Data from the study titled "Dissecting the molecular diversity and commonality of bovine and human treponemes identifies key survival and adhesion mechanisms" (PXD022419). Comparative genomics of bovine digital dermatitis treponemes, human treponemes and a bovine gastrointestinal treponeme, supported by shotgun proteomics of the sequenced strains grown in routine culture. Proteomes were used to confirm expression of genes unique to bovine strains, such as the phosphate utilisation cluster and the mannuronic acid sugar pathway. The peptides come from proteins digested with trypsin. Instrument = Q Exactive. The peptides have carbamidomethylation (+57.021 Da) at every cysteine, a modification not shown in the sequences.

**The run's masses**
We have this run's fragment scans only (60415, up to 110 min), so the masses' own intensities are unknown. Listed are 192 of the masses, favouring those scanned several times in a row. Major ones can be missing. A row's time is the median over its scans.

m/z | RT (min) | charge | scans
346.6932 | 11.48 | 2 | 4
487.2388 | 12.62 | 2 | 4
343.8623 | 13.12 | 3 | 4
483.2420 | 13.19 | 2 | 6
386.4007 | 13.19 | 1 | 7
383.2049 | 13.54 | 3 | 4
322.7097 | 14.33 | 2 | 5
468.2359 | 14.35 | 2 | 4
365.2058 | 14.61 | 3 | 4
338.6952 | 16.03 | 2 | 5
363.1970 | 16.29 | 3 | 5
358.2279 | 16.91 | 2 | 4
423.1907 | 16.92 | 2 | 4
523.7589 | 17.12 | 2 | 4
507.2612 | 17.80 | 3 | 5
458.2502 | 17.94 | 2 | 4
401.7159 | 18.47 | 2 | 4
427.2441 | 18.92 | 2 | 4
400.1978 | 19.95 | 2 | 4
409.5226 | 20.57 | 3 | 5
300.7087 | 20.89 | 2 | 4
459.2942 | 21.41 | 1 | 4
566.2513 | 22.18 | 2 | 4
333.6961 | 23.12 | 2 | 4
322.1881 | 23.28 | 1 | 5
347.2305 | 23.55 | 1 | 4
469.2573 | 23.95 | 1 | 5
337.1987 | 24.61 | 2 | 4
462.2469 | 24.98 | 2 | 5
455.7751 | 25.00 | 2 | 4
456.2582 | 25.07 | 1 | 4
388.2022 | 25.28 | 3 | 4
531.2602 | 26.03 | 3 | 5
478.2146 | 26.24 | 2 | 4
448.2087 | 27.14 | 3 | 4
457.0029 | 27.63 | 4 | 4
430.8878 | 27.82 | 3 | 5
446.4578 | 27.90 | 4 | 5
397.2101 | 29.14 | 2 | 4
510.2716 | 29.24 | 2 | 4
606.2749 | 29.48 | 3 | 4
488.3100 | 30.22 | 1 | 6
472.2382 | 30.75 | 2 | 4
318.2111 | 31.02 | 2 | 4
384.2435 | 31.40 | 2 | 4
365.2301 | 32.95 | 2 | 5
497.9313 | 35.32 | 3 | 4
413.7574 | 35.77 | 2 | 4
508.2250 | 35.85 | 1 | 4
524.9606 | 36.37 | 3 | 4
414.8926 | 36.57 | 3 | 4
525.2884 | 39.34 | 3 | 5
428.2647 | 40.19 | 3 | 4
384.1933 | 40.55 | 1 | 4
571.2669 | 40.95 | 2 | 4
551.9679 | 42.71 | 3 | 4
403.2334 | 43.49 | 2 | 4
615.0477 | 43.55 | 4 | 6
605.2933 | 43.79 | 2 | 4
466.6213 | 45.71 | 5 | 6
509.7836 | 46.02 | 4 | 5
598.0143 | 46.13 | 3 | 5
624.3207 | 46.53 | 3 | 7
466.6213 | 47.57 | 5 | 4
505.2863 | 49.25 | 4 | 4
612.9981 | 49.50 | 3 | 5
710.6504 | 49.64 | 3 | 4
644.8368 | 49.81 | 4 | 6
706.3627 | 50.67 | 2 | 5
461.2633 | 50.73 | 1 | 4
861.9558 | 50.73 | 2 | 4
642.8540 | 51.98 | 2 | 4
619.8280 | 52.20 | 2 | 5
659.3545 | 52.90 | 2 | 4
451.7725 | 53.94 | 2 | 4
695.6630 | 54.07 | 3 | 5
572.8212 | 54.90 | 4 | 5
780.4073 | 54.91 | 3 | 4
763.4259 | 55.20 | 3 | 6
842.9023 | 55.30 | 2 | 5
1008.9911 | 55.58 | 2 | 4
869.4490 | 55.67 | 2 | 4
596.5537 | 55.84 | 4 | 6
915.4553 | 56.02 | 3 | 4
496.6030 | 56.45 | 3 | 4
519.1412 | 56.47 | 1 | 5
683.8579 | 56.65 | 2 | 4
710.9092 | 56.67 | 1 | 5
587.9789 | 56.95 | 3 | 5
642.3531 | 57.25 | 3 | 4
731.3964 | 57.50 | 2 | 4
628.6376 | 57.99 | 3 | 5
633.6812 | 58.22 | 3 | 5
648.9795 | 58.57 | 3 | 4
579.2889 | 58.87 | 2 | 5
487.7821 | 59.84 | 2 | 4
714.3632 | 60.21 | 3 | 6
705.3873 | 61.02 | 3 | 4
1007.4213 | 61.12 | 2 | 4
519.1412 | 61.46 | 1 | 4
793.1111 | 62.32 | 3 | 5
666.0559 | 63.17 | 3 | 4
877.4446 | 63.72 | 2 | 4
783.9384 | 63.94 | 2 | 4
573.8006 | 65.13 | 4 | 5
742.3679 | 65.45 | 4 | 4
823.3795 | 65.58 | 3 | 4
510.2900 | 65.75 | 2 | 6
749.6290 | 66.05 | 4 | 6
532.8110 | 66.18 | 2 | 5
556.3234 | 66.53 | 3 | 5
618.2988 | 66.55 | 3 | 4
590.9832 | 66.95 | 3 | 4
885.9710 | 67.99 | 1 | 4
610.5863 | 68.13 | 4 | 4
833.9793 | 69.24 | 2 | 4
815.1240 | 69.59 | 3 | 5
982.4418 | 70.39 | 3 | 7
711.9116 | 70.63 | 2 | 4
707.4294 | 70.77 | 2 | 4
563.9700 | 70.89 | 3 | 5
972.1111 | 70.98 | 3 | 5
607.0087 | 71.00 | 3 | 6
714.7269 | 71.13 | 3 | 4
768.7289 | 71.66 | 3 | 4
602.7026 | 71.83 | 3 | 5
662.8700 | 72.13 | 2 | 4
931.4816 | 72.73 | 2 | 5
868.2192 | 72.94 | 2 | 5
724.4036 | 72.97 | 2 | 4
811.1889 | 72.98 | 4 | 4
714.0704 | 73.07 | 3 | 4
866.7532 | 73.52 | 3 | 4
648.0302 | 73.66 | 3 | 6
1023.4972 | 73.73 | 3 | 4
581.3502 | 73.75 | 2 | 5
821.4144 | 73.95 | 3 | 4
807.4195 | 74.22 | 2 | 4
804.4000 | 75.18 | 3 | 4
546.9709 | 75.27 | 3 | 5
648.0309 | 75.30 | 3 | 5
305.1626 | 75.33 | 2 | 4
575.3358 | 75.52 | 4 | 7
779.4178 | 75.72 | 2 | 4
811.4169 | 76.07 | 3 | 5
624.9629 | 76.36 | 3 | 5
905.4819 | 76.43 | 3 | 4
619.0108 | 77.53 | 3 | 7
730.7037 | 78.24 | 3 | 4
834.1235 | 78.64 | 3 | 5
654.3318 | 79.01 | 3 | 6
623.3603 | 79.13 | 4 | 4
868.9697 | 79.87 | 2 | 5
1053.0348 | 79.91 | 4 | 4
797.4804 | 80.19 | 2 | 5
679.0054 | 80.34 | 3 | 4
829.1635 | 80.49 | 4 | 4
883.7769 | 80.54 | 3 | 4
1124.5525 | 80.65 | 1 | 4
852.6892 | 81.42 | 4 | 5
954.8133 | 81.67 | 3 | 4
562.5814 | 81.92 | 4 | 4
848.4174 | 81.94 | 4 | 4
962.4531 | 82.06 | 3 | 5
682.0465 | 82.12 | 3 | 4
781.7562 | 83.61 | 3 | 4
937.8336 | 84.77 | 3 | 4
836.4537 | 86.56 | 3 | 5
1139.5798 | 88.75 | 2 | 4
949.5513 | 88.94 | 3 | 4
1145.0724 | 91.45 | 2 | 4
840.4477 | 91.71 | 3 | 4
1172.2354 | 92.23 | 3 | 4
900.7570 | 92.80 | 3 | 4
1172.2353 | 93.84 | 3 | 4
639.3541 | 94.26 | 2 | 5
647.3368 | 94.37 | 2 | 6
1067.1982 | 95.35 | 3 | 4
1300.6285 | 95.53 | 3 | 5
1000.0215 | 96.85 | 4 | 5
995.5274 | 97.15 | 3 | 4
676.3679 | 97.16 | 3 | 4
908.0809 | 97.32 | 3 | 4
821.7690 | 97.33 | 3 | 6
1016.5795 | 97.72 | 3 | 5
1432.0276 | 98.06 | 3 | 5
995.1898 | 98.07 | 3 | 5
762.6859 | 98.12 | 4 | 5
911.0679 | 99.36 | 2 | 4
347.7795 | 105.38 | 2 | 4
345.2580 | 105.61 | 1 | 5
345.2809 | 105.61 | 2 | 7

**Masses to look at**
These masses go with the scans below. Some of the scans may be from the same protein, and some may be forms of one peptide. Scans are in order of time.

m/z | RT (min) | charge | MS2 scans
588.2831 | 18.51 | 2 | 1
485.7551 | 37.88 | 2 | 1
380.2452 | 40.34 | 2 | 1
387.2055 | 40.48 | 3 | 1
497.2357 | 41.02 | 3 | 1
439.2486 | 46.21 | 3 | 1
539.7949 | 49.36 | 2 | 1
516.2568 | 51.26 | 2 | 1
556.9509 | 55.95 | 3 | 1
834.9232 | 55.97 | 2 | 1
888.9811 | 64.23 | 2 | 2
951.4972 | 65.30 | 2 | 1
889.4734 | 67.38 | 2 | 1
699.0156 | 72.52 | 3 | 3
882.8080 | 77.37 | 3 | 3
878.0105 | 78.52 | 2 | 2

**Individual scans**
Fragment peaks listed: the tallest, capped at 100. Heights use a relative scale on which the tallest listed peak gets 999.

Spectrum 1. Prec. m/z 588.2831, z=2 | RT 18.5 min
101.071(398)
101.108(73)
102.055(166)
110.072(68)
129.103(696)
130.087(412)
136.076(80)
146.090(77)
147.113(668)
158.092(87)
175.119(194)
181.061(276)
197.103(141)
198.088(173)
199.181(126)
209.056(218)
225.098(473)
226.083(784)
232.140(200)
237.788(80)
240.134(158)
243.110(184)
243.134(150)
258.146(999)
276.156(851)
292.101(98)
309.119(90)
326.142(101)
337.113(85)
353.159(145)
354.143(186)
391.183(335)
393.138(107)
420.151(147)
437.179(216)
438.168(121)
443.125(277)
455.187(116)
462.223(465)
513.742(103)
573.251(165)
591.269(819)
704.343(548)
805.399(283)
Putative IDs:
1. QNQTIEADEK [99%]
From: EF-hand domain-containing protein (TPHV1_40042, A0A0B7GV59, Treponema phagedenis)
Labelled peaks: {"101.07": "a1+", "101.11": "Imm-K", "102.06": "Imm-E", "129.10": "y1-H2O+", "130.09": "y1-NH3+", "147.11": "y1+", "225.10": "b2-H2O+", "226.08": "b2-NH3+", "243.11": "b2+", "243.13": "int IE", "258.15": "y2-H2O+", "276.16": "y2+", "353.16": "b3-H2O+", "354.14": "b3-NH3+", "391.18": "y3+", "455.19": "b4-NH3+", "462.22": "y4+", "573.25": "y5-H2O+", "591.27": "y5+", "704.34": "y6+", "805.40": "y7+"}

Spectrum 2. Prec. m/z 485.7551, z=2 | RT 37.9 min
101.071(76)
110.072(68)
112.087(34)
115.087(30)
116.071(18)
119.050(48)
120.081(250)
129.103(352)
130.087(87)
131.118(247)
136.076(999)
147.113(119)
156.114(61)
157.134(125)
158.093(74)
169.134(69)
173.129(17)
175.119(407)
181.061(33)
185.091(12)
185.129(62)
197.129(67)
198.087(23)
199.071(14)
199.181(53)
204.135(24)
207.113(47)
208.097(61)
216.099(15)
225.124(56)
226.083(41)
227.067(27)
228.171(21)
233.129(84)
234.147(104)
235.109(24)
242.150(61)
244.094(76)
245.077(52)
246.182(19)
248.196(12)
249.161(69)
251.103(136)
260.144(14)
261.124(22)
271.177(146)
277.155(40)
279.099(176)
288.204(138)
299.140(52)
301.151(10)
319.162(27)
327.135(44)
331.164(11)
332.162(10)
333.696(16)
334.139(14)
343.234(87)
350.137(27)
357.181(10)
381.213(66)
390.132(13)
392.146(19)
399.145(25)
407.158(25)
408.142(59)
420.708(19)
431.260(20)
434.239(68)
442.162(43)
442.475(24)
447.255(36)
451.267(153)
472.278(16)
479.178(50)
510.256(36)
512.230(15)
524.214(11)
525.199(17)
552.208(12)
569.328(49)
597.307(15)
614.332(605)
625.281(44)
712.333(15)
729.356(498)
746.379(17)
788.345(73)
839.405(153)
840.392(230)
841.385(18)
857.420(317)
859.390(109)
Putative IDs:
1. IQDYYLR [99%]
From: EF-hand domain-containing protein (TPHV1_40042, A0A0B7GV59, Treponema phagedenis)
Labelled peaks: {"101.07": "Imm-Q", "112.09": "Imm-R-NH3", "136.08": "Imm-Y", "158.09": "y1-NH3+", "175.12": "y1+", "216.10": "int QD-CO", "225.12": "b2-NH3+", "242.15": "b2+", "244.09": "int QD", "249.16": "int YL-CO", "251.10": "int DY-CO", "271.18": "y2-NH3+", "277.16": "int YL", "279.10": "int DY", "288.20": "y2+", "299.14": "int YY-CO", "327.14": "int YY", "357.18": "b3+", "407.16": "int QDY", "434.24": "y3-NH3+", "442.16": "int DYY", "451.27": "y3+", "597.31": "y4-NH3+", "614.33": "y4+", "712.33": "y5-NH3+", "729.36": "y5+", "839.41": "y6-H2O+", "840.39": "y6-NH3+", "857.42": "y6+"}

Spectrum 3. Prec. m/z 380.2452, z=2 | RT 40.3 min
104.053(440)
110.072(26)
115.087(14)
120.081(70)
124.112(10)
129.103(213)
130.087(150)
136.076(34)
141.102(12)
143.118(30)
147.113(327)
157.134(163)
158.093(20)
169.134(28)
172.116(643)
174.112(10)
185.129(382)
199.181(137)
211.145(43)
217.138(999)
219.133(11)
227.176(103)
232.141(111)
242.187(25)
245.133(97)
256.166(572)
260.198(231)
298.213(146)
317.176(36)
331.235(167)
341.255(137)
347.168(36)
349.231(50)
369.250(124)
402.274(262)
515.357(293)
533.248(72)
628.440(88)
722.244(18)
Putative IDs:
1. MIIAAIK [50%]
2. MILAALK [50%]
The I/L forms fit the peaks equally well.
From: EF-hand domain-containing protein (TPHV1_40042, A0A0B7GV59, Treponema phagedenis)
Labelled peaks, assuming the first: {"104.05": "Imm-M", "129.10": "y1-H2O+", "130.09": "y1-NH3+", "147.11": "y1+", "157.13": "int IA-CO", "185.13": "int IA", "199.18": "int II-CO", "217.14": "a2+", "227.18": "int II", "242.19": "y2-H2O+", "245.13": "b2+", "256.17": "int IAA", "260.20": "y2+", "298.21": "int IIA", "331.24": "y3+", "369.25": "int IIAA", "402.27": "y4+", "515.36": "y5+", "628.44": "y6+"}

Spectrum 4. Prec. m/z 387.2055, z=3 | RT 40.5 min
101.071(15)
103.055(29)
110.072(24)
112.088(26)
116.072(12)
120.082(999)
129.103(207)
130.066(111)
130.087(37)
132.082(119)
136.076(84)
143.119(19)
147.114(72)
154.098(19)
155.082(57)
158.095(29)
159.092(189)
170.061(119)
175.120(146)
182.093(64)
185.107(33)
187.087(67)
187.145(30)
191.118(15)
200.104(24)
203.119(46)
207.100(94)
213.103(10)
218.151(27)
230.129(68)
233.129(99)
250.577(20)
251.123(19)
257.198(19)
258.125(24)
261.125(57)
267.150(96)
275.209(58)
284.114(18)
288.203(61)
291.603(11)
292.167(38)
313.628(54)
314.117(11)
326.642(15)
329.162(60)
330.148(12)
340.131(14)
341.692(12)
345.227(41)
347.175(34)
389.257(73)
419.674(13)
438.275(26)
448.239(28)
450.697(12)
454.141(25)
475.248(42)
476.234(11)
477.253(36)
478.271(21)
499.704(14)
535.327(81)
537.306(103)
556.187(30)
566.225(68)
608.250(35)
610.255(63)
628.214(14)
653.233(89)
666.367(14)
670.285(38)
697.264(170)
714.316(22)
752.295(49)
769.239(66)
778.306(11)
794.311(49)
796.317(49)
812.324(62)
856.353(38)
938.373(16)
Putative IDs:
1. QAFFMPYKK [99%]
From: EF-hand domain-containing protein (TPHV1_40042, A0A0B7GV59, Treponema phagedenis)
Labelled peaks: {"101.07": "a1+", "120.08": "Imm-F", "129.10": "y1-H2O+", "130.09": "y1-NH3+", "136.08": "Imm-Y", "147.11": "y1+", "182.09": "b2-H2O+", "200.10": "b2+", "257.20": "y2-H2O+", "275.21": "y2+", "329.16": "b3-H2O+", "330.15": "b3-NH3+", "347.18": "b3+", "438.28": "y3+", "476.23": "b4-H2O+", "535.33": "y4+", "666.37": "y5+"}

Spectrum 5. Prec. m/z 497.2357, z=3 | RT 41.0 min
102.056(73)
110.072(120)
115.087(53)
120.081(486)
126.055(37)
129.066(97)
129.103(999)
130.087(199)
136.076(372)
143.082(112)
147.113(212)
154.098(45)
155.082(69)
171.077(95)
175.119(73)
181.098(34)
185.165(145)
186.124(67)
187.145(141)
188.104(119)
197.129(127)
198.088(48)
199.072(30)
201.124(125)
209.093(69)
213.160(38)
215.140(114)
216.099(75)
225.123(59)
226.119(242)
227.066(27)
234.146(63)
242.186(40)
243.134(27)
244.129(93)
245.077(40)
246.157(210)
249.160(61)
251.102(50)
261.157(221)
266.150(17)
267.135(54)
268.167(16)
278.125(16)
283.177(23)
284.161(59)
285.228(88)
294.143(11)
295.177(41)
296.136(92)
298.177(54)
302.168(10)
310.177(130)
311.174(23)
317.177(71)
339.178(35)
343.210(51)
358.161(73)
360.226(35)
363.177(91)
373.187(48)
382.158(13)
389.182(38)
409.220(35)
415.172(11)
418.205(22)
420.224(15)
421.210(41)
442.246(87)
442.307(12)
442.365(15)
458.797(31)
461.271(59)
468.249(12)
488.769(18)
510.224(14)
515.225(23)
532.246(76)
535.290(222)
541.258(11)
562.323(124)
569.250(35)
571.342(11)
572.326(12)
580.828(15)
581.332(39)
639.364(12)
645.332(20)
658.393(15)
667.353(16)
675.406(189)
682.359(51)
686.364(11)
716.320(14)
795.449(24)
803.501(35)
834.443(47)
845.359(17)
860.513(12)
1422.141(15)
Putative IDs:
1. SAHLCFELNGDAR [99%]
From: EF-hand domain-containing protein (TPHV1_40042, A0A0B7GV59, Treponema phagedenis)
Labelled peaks: {"102.06": "Imm-E", "110.07": "Imm-H", "120.08": "Imm-F", "175.12": "y1+", "181.10": "y3++", "246.16": "y2+", "278.13": "b3-H2O+", "296.14": "b3+", "409.22": "b4+", "418.21": "y4+", "515.23": "y5-NH3+", "532.25": "y5+", "541.26": "a5+", "569.25": "b5+", "645.33": "y6+", "716.32": "b6+", "845.36": "b7+"}

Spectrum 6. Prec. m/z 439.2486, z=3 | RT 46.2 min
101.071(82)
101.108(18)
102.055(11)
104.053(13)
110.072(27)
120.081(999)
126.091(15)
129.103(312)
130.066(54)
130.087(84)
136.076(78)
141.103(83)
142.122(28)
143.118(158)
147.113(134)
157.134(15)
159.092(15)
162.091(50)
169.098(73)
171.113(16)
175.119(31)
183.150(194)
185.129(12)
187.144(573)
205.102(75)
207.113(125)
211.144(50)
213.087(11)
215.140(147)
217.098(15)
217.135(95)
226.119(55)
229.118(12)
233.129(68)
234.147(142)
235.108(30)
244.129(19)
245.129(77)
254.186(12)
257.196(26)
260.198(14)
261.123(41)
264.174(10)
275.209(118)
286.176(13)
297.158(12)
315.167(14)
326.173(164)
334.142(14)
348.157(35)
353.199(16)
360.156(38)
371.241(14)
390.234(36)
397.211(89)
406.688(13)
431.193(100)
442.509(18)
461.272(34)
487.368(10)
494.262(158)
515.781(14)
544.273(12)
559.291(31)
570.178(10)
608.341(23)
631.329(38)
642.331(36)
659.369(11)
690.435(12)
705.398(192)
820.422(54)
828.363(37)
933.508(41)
Putative IDs:
1. TLAPIDPFADKK [99%]
From: EF-hand domain-containing protein (TPHV1_40042, A0A0B7GV59, Treponema phagedenis)
Labelled peaks: {"101.11": "Imm-K", "120.08": "Imm-F", "129.10": "y1-H2O+", "130.09": "y1-NH3+", "141.10": "int AP-CO", "147.11": "y1+", "157.13": "int LA-CO", "169.10": "int AP", "183.15": "int PI-CO", "185.13": "int LA", "187.14": "a2+", "211.14": "int PI", "213.09": "int DP", "215.14": "b2+", "217.14": "int PF-CO", "229.12": "int ID", "244.13": "int DK", "245.13": "int PF", "257.20": "y2-H2O+", "275.21": "y2+", "286.18": "b3+", "315.17": "int ADK", "326.17": "int PID", "334.14": "int FAD", "353.20": "y6++", "360.16": "int DPF", "390.23": "y3+", "397.21": "int APID", "431.19": "int DPFA", "461.27": "y4+", "515.78": "y9++", "559.29": "int PFADK", "608.34": "y5+", "705.40": "y6+", "820.42": "y7+", "933.51": "y8+"}

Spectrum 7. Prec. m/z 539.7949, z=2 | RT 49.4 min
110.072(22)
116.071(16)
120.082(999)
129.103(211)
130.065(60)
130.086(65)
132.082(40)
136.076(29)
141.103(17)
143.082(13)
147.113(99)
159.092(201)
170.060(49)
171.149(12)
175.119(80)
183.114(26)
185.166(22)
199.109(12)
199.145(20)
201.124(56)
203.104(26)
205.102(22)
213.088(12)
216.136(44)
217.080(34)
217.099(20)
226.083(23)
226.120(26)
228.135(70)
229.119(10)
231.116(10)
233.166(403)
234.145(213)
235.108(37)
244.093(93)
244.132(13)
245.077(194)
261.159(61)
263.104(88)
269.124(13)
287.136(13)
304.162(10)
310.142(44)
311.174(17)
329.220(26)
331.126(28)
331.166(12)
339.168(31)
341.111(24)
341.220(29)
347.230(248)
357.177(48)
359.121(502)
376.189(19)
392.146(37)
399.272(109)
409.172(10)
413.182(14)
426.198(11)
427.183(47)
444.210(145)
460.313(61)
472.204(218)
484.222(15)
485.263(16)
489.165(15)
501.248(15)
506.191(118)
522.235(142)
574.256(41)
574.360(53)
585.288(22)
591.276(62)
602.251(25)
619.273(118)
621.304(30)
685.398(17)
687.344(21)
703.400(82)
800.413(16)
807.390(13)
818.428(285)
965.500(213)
Putative IDs:
1. IFDENILSK [99%]
From: EF-hand domain-containing protein (TPHV1_40042, A0A0B7GV59, Treponema phagedenis)
Labelled peaks: {"120.08": "Imm-F", "129.10": "y1-H2O+", "130.09": "y1-NH3+", "147.11": "y1+", "183.11": "int LS-H2O", "201.12": "int LS", "216.14": "y2-H2O+", "217.08": "int DE-CO", "226.08": "int EN-H2O", "228.14": "int NI", "233.17": "a2+", "234.15": "y2+", "235.11": "int FD-CO", "244.09": "int EN", "245.08": "int DE", "261.16": "b2+", "263.10": "int FD", "329.22": "y3-H2O+", "339.17": "int ENI-H2O", "341.11": "int DEN-H2O", "341.22": "int NIL", "347.23": "y3+", "357.18": "int ENI", "359.12": "int DEN", "376.19": "b3+", "392.15": "int FDE", "460.31": "y4+", "472.20": "int DENI", "506.19": "int FDEN", "574.36": "y5+", "591.28": "a5+", "602.25": "b5-NH3+", "619.27": "b5+", "703.40": "y6+", "800.41": "y7-H2O+", "818.43": "y7+", "965.50": "y8+"}

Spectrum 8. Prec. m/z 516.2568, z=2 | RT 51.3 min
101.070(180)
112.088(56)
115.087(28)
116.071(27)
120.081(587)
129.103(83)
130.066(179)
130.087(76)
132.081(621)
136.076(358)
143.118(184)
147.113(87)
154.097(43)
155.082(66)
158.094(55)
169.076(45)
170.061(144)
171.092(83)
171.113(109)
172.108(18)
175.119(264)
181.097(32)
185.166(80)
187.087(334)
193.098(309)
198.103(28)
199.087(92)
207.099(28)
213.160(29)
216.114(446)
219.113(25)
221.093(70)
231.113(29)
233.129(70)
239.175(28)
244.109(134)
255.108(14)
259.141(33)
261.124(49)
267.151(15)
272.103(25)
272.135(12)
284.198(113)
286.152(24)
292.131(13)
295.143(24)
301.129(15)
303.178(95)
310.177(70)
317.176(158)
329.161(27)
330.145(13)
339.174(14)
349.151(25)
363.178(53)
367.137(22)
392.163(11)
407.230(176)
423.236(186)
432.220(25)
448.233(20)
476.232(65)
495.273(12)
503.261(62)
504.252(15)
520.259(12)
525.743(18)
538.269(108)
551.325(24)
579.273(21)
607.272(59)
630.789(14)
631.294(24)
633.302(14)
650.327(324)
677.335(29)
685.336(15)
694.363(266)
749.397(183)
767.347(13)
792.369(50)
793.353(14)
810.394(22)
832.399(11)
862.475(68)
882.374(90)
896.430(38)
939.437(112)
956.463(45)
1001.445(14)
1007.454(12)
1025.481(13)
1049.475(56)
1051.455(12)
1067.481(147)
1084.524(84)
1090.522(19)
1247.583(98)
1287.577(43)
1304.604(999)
Compared with scan 4, this peptide measures about 128.10 Da lighter. Recurring here: that scan's y1+. Shifted by that mass: that scan's y3+ to 310.18 (y2+ here), y4+ to 407.23 (y3+ here), y5+ to 538.27 (y4+ here).
Putative IDs:
1. QAFFMPYK [99%]
From: EF-hand domain-containing protein (TPHV1_40042, A0A0B7GV59, Treponema phagedenis)
Labelled peaks: {"101.07": "a1+", "120.08": "Imm-F", "129.10": "y1-H2O+", "130.09": "y1-NH3+", "136.08": "Imm-Y", "147.11": "y1+", "172.11": "a2+", "261.12": "y4-NH3++", "310.18": "y2+", "329.16": "b3-H2O+", "330.15": "b3-NH3+", "392.16": "int MPY", "407.23": "y3+", "476.23": "b4-H2O+", "520.26": "y4-H2O+", "538.27": "y4+", "607.27": "b5-H2O+", "685.34": "y5+", "832.40": "y6+"}
Probably mixed in: GWGYQFDRDFTR, 3+, precursor 516.58. Ions: y1+ 175.12, b2+ 244.11, b3+ 301.13, y3+ 423.24, y5+ 694.36, y7+ 956.46, y8+ 1084.52, y9+ 1247.58, y10+ 1304.60

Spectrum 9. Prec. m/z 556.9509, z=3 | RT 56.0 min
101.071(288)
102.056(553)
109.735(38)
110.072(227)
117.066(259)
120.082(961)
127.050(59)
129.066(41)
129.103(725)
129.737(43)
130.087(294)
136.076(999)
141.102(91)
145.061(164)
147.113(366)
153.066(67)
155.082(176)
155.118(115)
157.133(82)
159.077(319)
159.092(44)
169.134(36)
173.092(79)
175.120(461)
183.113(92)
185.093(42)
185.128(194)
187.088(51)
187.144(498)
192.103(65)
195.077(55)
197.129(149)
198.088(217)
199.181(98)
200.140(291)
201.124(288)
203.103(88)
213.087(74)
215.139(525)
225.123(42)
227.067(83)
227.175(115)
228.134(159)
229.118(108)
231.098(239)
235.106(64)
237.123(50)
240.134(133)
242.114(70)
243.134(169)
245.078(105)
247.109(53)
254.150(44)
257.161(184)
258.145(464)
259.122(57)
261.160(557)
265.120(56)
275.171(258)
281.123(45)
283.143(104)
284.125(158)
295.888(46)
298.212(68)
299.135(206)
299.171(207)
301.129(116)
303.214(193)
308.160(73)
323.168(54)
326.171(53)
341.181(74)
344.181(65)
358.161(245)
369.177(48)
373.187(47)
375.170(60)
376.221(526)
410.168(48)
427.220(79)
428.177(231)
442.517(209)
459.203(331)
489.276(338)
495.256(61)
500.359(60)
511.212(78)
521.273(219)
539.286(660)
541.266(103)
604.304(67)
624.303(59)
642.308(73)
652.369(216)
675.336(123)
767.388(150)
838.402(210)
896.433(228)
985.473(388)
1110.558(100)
Putative IDs:
1. GSATEITLEDIYTQK [99%]
From: EF-hand domain-containing protein (TPHV1_40042, A0A0B7GV59, Treponema phagedenis)
Labelled peaks: {"101.07": "Imm-Q", "102.06": "Imm-E", "117.07": "a2+", "127.05": "b2-H2O+", "129.10": "y1-H2O+", "130.09": "y1-NH3+", "136.08": "Imm-Y", "145.06": "b2+", "147.11": "y1+", "198.09": "b3-H2O+", "257.16": "y2-H2O+", "258.15": "y2-NH3+", "275.17": "y2+", "299.14": "b4-H2O+", "326.17": "int TEI-H2O", "344.18": "int TEI", "358.16": "int LED", "376.22": "y3+", "428.18": "b5-H2O+", "521.27": "y4-H2O+", "539.29": "y4+", "541.27": "b6-H2O+", "642.31": "b7-H2O+", "652.37": "y5+", "767.39": "y6+", "896.43": "y7+", "1110.56": "y9+"}
Probably mixed in: SANIALIFYADGEKR, 3+, precursor 556.63. Ions: b2+ 159.08, y1+ 175.12, y2+ 303.21, y4+ 489.28, y5+ 604.30, y6+ 675.34, y7+ 838.40, y8+ 985.47

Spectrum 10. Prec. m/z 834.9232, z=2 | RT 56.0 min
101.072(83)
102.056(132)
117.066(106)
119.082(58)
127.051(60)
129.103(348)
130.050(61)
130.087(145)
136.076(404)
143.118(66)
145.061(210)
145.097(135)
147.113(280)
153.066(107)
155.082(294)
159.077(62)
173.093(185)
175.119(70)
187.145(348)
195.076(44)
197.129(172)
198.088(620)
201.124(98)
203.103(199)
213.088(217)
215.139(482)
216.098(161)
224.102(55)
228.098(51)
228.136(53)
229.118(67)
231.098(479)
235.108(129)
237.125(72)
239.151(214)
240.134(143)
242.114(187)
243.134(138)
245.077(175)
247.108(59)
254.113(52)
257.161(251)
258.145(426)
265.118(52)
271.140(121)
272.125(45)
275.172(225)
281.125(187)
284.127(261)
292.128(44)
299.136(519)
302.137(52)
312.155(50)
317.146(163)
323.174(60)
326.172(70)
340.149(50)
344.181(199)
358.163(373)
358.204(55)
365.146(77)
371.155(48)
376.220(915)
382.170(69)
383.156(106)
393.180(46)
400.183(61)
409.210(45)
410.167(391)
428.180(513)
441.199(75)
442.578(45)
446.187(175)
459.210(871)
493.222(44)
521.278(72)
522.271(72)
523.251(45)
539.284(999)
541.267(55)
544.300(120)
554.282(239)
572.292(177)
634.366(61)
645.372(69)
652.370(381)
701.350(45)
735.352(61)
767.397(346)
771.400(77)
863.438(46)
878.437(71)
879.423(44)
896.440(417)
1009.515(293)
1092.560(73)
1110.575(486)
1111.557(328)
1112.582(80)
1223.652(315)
The same neutral mass as scan 9, in a different charge state and at about the same time. Shared peaks include scan 9's y1+, y2+, y3+, y4+, y5+, y6+, y7+ and y9+.
Putative IDs:
1. GSATEITLEDIYTQK [99%]
From: EF-hand domain-containing protein (TPHV1_40042, A0A0B7GV59, Treponema phagedenis)
Labelled peaks: {"101.07": "Imm-Q", "102.06": "Imm-E", "117.07": "a2+", "127.05": "b2-H2O+", "129.10": "y1-H2O+", "130.09": "y1-NH3+", "136.08": "Imm-Y", "145.06": "b2+", "145.10": "int AT-CO", "147.11": "y1+", "155.08": "int AT-H2O", "159.08": "int SA", "173.09": "int AT", "187.15": "int IT-CO", "197.13": "int IT-H2O", "198.09": "b3-H2O+", "201.12": "int DI-CO", "203.10": "int TE-CO", "213.09": "int TE-H2O", "215.14": "int IT", "216.10": "b3+", "229.12": "int DI", "231.10": "int TE", "237.13": "int YT-CO", "243.13": "int EI", "245.08": "int ED", "247.11": "int YT-H2O", "257.16": "y2-H2O+", "258.15": "y2-NH3+", "265.12": "int YT", "275.17": "y2+", "284.13": "int ATE-H2O", "299.14": "b4-H2O+", "302.14": "int ATE", "317.15": "b4+", "326.17": "int TEI-H2O", "340.15": "int LED-H2O", "344.18": "int TEI", "358.16": "int LED", "376.22": "y3+", "393.18": "int YTQ", "428.18": "b5-H2O+", "446.19": "b5+", "459.21": "int TLED", "521.28": "y4-H2O+", "539.28": "y4+", "541.27": "b6-H2O+", "652.37": "y5+", "767.40": "y6+", "896.44": "y7+", "1009.52": "y8+", "1092.56": "y9-H2O+", "1110.58": "y9+", "1223.65": "y10+"}

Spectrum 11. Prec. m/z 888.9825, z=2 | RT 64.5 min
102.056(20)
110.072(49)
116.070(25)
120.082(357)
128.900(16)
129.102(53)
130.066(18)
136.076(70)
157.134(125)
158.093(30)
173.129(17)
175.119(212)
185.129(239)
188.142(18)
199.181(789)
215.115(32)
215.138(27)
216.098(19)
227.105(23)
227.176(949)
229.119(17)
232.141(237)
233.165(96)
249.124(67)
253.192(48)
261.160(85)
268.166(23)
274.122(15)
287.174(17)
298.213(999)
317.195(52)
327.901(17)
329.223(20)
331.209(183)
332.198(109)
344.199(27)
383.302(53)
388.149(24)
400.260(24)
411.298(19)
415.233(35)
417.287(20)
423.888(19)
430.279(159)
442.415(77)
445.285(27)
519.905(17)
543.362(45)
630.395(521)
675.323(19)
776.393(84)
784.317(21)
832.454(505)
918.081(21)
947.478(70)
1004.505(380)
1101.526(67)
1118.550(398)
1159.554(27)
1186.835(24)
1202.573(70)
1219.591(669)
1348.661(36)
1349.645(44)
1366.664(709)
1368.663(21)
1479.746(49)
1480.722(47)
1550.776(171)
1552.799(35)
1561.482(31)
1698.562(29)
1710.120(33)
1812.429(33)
Putative IDs:
1. IIALFTNGDSDSIVVGR [99%]
From: EF-hand domain-containing protein (TPHV1_40042, A0A0B7GV59, Treponema phagedenis)
Labelled peaks: {"120.08": "Imm-F", "157.13": "int IA-CO", "158.09": "y1-NH3+", "175.12": "y1+", "185.13": "int IA", "199.18": "a2+", "215.12": "y2-NH3+", "216.10": "int TN", "227.18": "b2+", "232.14": "y2+", "233.17": "int LF-CO", "249.12": "int FT", "261.16": "int LF", "298.21": "b3+", "331.21": "y3+", "332.20": "int ALF", "383.30": "a4+", "388.15": "int TNGD", "411.30": "b4+", "430.28": "y4+", "445.29": "int IALF", "543.36": "y5+", "630.40": "y6+", "675.32": "y13-NH3++", "832.45": "y8+", "947.48": "y9+", "1004.51": "y10+", "1101.53": "y11-NH3+", "1118.55": "y11+", "1202.57": "y12-NH3+", "1219.59": "y12+", "1348.66": "y13-H2O+", "1349.65": "y13-NH3+", "1366.66": "y13+", "1479.75": "y14+", "1550.78": "y15+"}

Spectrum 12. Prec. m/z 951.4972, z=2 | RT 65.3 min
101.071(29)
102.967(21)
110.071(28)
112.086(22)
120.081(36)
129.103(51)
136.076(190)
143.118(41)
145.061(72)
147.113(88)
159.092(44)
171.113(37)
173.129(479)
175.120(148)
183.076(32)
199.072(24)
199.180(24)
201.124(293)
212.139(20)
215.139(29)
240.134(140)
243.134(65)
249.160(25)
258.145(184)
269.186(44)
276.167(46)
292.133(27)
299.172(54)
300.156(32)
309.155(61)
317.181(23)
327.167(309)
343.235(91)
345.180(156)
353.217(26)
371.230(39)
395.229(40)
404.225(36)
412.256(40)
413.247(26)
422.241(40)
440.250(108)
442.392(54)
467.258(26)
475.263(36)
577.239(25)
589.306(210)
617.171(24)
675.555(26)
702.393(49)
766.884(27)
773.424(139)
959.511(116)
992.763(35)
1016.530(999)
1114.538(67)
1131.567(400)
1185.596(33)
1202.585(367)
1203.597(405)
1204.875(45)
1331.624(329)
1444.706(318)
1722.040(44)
Putative IDs:
1. SIGSILEAN[Deamidated]GWAINAQTR [99%]
From: EF-hand domain-containing protein (TPHV1_40042, A0A0B7GV59, Treponema phagedenis)
Labelled peaks: {"101.07": "Imm-Q", "112.09": "Imm-R-NH3", "143.12": "int IG-CO", "145.06": "int GS", "159.09": "Imm-W", "171.11": "int IG", "173.13": "a2+", "175.12": "y1+", "201.12": "b2+", "215.14": "int LE-CO", "240.13": "b3-H2O+", "243.13": "int LE", "258.15": "b3+", "276.17": "y2+", "299.17": "int AIN", "317.18": "a4+", "327.17": "b4-H2O+", "345.18": "b4+", "371.23": "int IGSI", "404.23": "y3+", "440.25": "b5-H2O+", "475.26": "y4+", "589.31": "y5+", "702.39": "y6+", "773.42": "y7+", "959.51": "y8+", "1016.53": "y9+", "1114.54": "y10-NH3+", "1131.57": "y10+", "1202.59": "y11+", "1203.60": "y11+ 13C", "1331.62": "y12+", "1444.71": "y13+"}

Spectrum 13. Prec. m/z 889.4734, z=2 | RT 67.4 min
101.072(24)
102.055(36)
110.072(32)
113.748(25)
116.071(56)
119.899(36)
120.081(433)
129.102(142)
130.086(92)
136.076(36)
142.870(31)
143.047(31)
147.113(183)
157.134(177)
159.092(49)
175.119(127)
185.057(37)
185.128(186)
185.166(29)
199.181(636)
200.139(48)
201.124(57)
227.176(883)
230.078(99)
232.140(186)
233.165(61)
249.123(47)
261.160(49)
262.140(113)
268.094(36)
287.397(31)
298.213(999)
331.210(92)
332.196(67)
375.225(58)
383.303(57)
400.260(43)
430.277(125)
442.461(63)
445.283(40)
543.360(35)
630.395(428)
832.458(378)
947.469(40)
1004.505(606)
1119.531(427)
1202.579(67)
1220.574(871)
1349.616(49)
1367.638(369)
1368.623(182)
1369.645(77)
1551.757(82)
Compared with scan 11, the neutral mass is about 0.98 Da heavier. The peaks in common include that scan's y2+, y3+, y4+, y5+, y6+, y8+, y9+ and y10+. Moved by the same mass: that scan's y11+ to 1119.53, y12+ to 1220.57, y13+ to 1367.64, y15+ to 1551.76.
Putative IDs:
1. IIALFTN[Deamidated]GDSDSIVVGR [99%]
From: EF-hand domain-containing protein (TPHV1_40042, A0A0B7GV59, Treponema phagedenis)
Labelled peaks: {"120.08": "Imm-F", "157.13": "int IA-CO", "175.12": "y1+", "185.13": "int IA", "199.18": "a2+", "201.12": "int SI", "227.18": "b2+", "232.14": "y2+", "233.17": "int LF-CO", "249.12": "int FT", "261.16": "int LF", "298.21": "b3+", "331.21": "y3+", "332.20": "int ALF", "430.28": "y4+", "445.28": "int IALF", "543.36": "y5+", "630.40": "y6+", "832.46": "y8+", "947.47": "y9+", "1004.51": "y10+", "1119.53": "y11+", "1202.58": "y12-H2O+", "1220.57": "y12+", "1349.62": "y13-H2O+", "1367.64": "y13+", "1551.76": "y15+"}

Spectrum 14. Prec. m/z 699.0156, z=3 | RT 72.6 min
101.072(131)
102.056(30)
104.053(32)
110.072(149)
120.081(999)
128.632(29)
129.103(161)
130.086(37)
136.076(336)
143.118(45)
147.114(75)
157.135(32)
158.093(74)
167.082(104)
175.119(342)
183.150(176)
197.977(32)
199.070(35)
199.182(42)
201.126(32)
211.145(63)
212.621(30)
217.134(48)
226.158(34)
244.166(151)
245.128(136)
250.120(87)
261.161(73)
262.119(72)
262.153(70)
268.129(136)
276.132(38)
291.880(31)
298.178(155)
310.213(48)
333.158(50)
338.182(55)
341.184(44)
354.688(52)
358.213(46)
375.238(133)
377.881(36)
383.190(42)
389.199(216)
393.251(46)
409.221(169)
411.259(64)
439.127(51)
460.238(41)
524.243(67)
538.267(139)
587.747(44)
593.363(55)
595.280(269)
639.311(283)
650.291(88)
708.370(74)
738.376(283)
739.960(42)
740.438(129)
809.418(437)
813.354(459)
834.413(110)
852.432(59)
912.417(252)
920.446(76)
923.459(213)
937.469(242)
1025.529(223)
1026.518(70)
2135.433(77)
Putative IDs:
1. HASLDALSGAFLVYCDLSR [99%]
From: EF-hand domain-containing protein (TPHV1_40042, A0A0B7GV59, Treponema phagedenis)
Labelled peaks: {"110.07": "Imm-H", "120.08": "Imm-F", "136.08": "Imm-Y", "158.09": "y1-NH3+", "175.12": "y1+", "201.13": "int SL", "245.13": "y2-NH3+", "261.16": "int FL", "262.15": "y2+", "354.69": "b7++", "358.21": "y3-NH3+", "375.24": "y3+", "389.20": "b8-H2O++", "409.22": "b4+", "439.13": "int YCD", "524.24": "b5+", "595.28": "b6+", "650.29": "y5+", "708.37": "b7+", "813.35": "y6+", "834.41": "b9-H2O+", "852.43": "b9+", "912.42": "y7+", "923.46": "b10+"}
Probably mixed in: FPIVTTVPSTIQAVTEAYR, 3+, precursor 698.38. Ions: y2+ 338.18, y5+ 639.31, y6+ 738.38, y7+ 809.42, y8+ 937.47

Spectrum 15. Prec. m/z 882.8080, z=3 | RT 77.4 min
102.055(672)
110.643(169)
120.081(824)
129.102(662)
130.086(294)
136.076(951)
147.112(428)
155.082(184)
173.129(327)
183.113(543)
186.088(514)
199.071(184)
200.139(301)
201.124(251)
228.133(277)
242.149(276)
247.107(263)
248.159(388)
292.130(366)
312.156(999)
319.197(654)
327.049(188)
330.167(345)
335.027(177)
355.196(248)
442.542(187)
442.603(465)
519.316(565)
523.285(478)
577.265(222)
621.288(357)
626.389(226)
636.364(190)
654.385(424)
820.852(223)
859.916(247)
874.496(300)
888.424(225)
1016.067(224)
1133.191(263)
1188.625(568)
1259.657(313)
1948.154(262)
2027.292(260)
Putative IDs:
1. LSEYQPGLSSVLIANAENLQSLATK [90%]
From: EF-hand domain-containing protein (TPHV1_40042, A0A0B7GV59, Treponema phagedenis)
Labelled peaks: {"102.06": "Imm-E", "129.10": "y1-H2O+", "130.09": "y1-NH3+", "136.08": "Imm-Y", "147.11": "y1+", "155.08": "int PG", "173.13": "a2+", "183.11": "b2-H2O+", "186.09": "int AN", "200.14": "int NL-CO", "201.12": "b2+", "228.13": "int NL", "242.15": "int LQ", "248.16": "y2+", "292.13": "int YQ", "312.16": "b3-H2O+", "319.20": "y3+", "330.17": "b3+", "355.20": "int PGLS", "519.32": "y5+", "621.29": "b5+", "874.50": "y8+", "1188.63": "y11+", "1259.66": "y12+"}

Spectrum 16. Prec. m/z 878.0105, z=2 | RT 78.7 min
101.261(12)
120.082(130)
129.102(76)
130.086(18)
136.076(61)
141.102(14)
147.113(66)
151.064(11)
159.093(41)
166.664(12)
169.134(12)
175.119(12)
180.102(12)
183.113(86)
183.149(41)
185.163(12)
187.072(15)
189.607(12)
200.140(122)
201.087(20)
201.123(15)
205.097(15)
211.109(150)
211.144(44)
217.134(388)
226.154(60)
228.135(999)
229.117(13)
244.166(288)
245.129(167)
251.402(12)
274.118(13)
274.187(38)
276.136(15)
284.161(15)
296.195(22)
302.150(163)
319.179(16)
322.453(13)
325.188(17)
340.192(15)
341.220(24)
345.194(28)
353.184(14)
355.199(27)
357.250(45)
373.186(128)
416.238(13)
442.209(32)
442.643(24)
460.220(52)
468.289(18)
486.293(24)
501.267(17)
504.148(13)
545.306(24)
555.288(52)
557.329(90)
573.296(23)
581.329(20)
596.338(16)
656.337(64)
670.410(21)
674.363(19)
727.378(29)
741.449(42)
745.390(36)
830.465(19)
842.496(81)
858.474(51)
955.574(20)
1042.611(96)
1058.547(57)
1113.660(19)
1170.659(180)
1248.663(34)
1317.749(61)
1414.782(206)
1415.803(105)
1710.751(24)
Putative IDs:
1. INIPFGASLTALAELPK [99%]
From: EF-hand domain-containing protein (TPHV1_40042, A0A0B7GV59, Treponema phagedenis)
Labelled peaks: {"120.08": "Imm-F", "129.10": "y1-H2O+", "130.09": "y1-NH3+", "147.11": "y1+", "183.11": "int SL-H2O", "183.15": "int IP-CO", "200.14": "a2+", "201.09": "int AE", "201.12": "int SL", "205.10": "int FG", "211.11": "b2-NH3+", "211.14": "int IP", "217.13": "int PF-CO", "226.15": "y2-H2O+", "228.14": "b2+", "244.17": "y2+", "245.13": "int PF", "276.14": "int FGA", "302.15": "int PFG", "325.19": "int NIP", "341.22": "b3+", "357.25": "y3+", "373.19": "int PFGA", "460.22": "int PFGAS", "468.29": "y4-H2O+", "486.29": "y4+", "557.33": "y5+", "670.41": "y6+", "741.45": "y7+", "842.50": "y8+", "955.57": "y9+", "1042.61": "y10+", "1113.66": "y11+", "1170.66": "y12+", "1317.75": "y13+", "1414.78": "y14+"}

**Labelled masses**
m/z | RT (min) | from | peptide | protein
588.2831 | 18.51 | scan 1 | QNQTIEADEK | EF-hand domain-containing protein (A0A0B7GV59)
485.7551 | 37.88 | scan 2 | IQDYYLR | EF-hand domain-containing protein (A0A0B7GV59)
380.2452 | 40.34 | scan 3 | MIIAAIK (I or L uncertain) | EF-hand domain-containing protein (A0A0B7GV59)
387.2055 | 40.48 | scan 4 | QAFFMPYKK | EF-hand domain-containing protein (A0A0B7GV59)
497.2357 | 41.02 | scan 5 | SAHLCFELNGDAR | EF-hand domain-containing protein (A0A0B7GV59)
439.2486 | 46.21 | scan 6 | TLAPIDPFADKK | EF-hand domain-containing protein (A0A0B7GV59)
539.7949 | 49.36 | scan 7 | IFDENILSK | EF-hand domain-containing protein (A0A0B7GV59)
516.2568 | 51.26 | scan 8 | QAFFMPYK | EF-hand domain-containing protein (A0A0B7GV59)
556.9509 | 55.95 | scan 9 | GSATEITLEDIYTQK | EF-hand domain-containing protein (A0A0B7GV59)
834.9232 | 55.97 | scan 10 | GSATEITLEDIYTQK | EF-hand domain-containing protein (A0A0B7GV59)
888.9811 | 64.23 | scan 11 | IIALFTNGDSDSIVVGR | EF-hand domain-containing protein (A0A0B7GV59)
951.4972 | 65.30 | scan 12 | SIGSILEAN[Deamidated]GWAINAQTR | EF-hand domain-containing protein (A0A0B7GV59)
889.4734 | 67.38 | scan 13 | IIALFTN[Deamidated]GDSDSIVVGR | EF-hand domain-containing protein (A0A0B7GV59)
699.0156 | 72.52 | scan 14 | HASLDALSGAFLVYCDLSR | EF-hand domain-containing protein (A0A0B7GV59)
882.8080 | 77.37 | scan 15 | LSEYQPGLSSVLIANAENLQSLATK | EF-hand domain-containing protein (A0A0B7GV59)
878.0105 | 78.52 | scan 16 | INIPFGASLTALAELPK | EF-hand domain-containing protein (A0A0B7GV59)

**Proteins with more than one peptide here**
- Scans 1, 2, 3, 4, 5, 6, 7, 8, 9, 10, 11, 12, 13, 14, 15 and 16: 14 peptides of EF-hand domain-containing protein (TPHV1_40042, A0A0B7GV59, Treponema phagedenis). These scans cover residues 122-136, 138-146, 230-236, 239-263, 427-458, 466-482, 510-518, 616-622, 627-661, 664-675 and 712-721 of its 730 residues.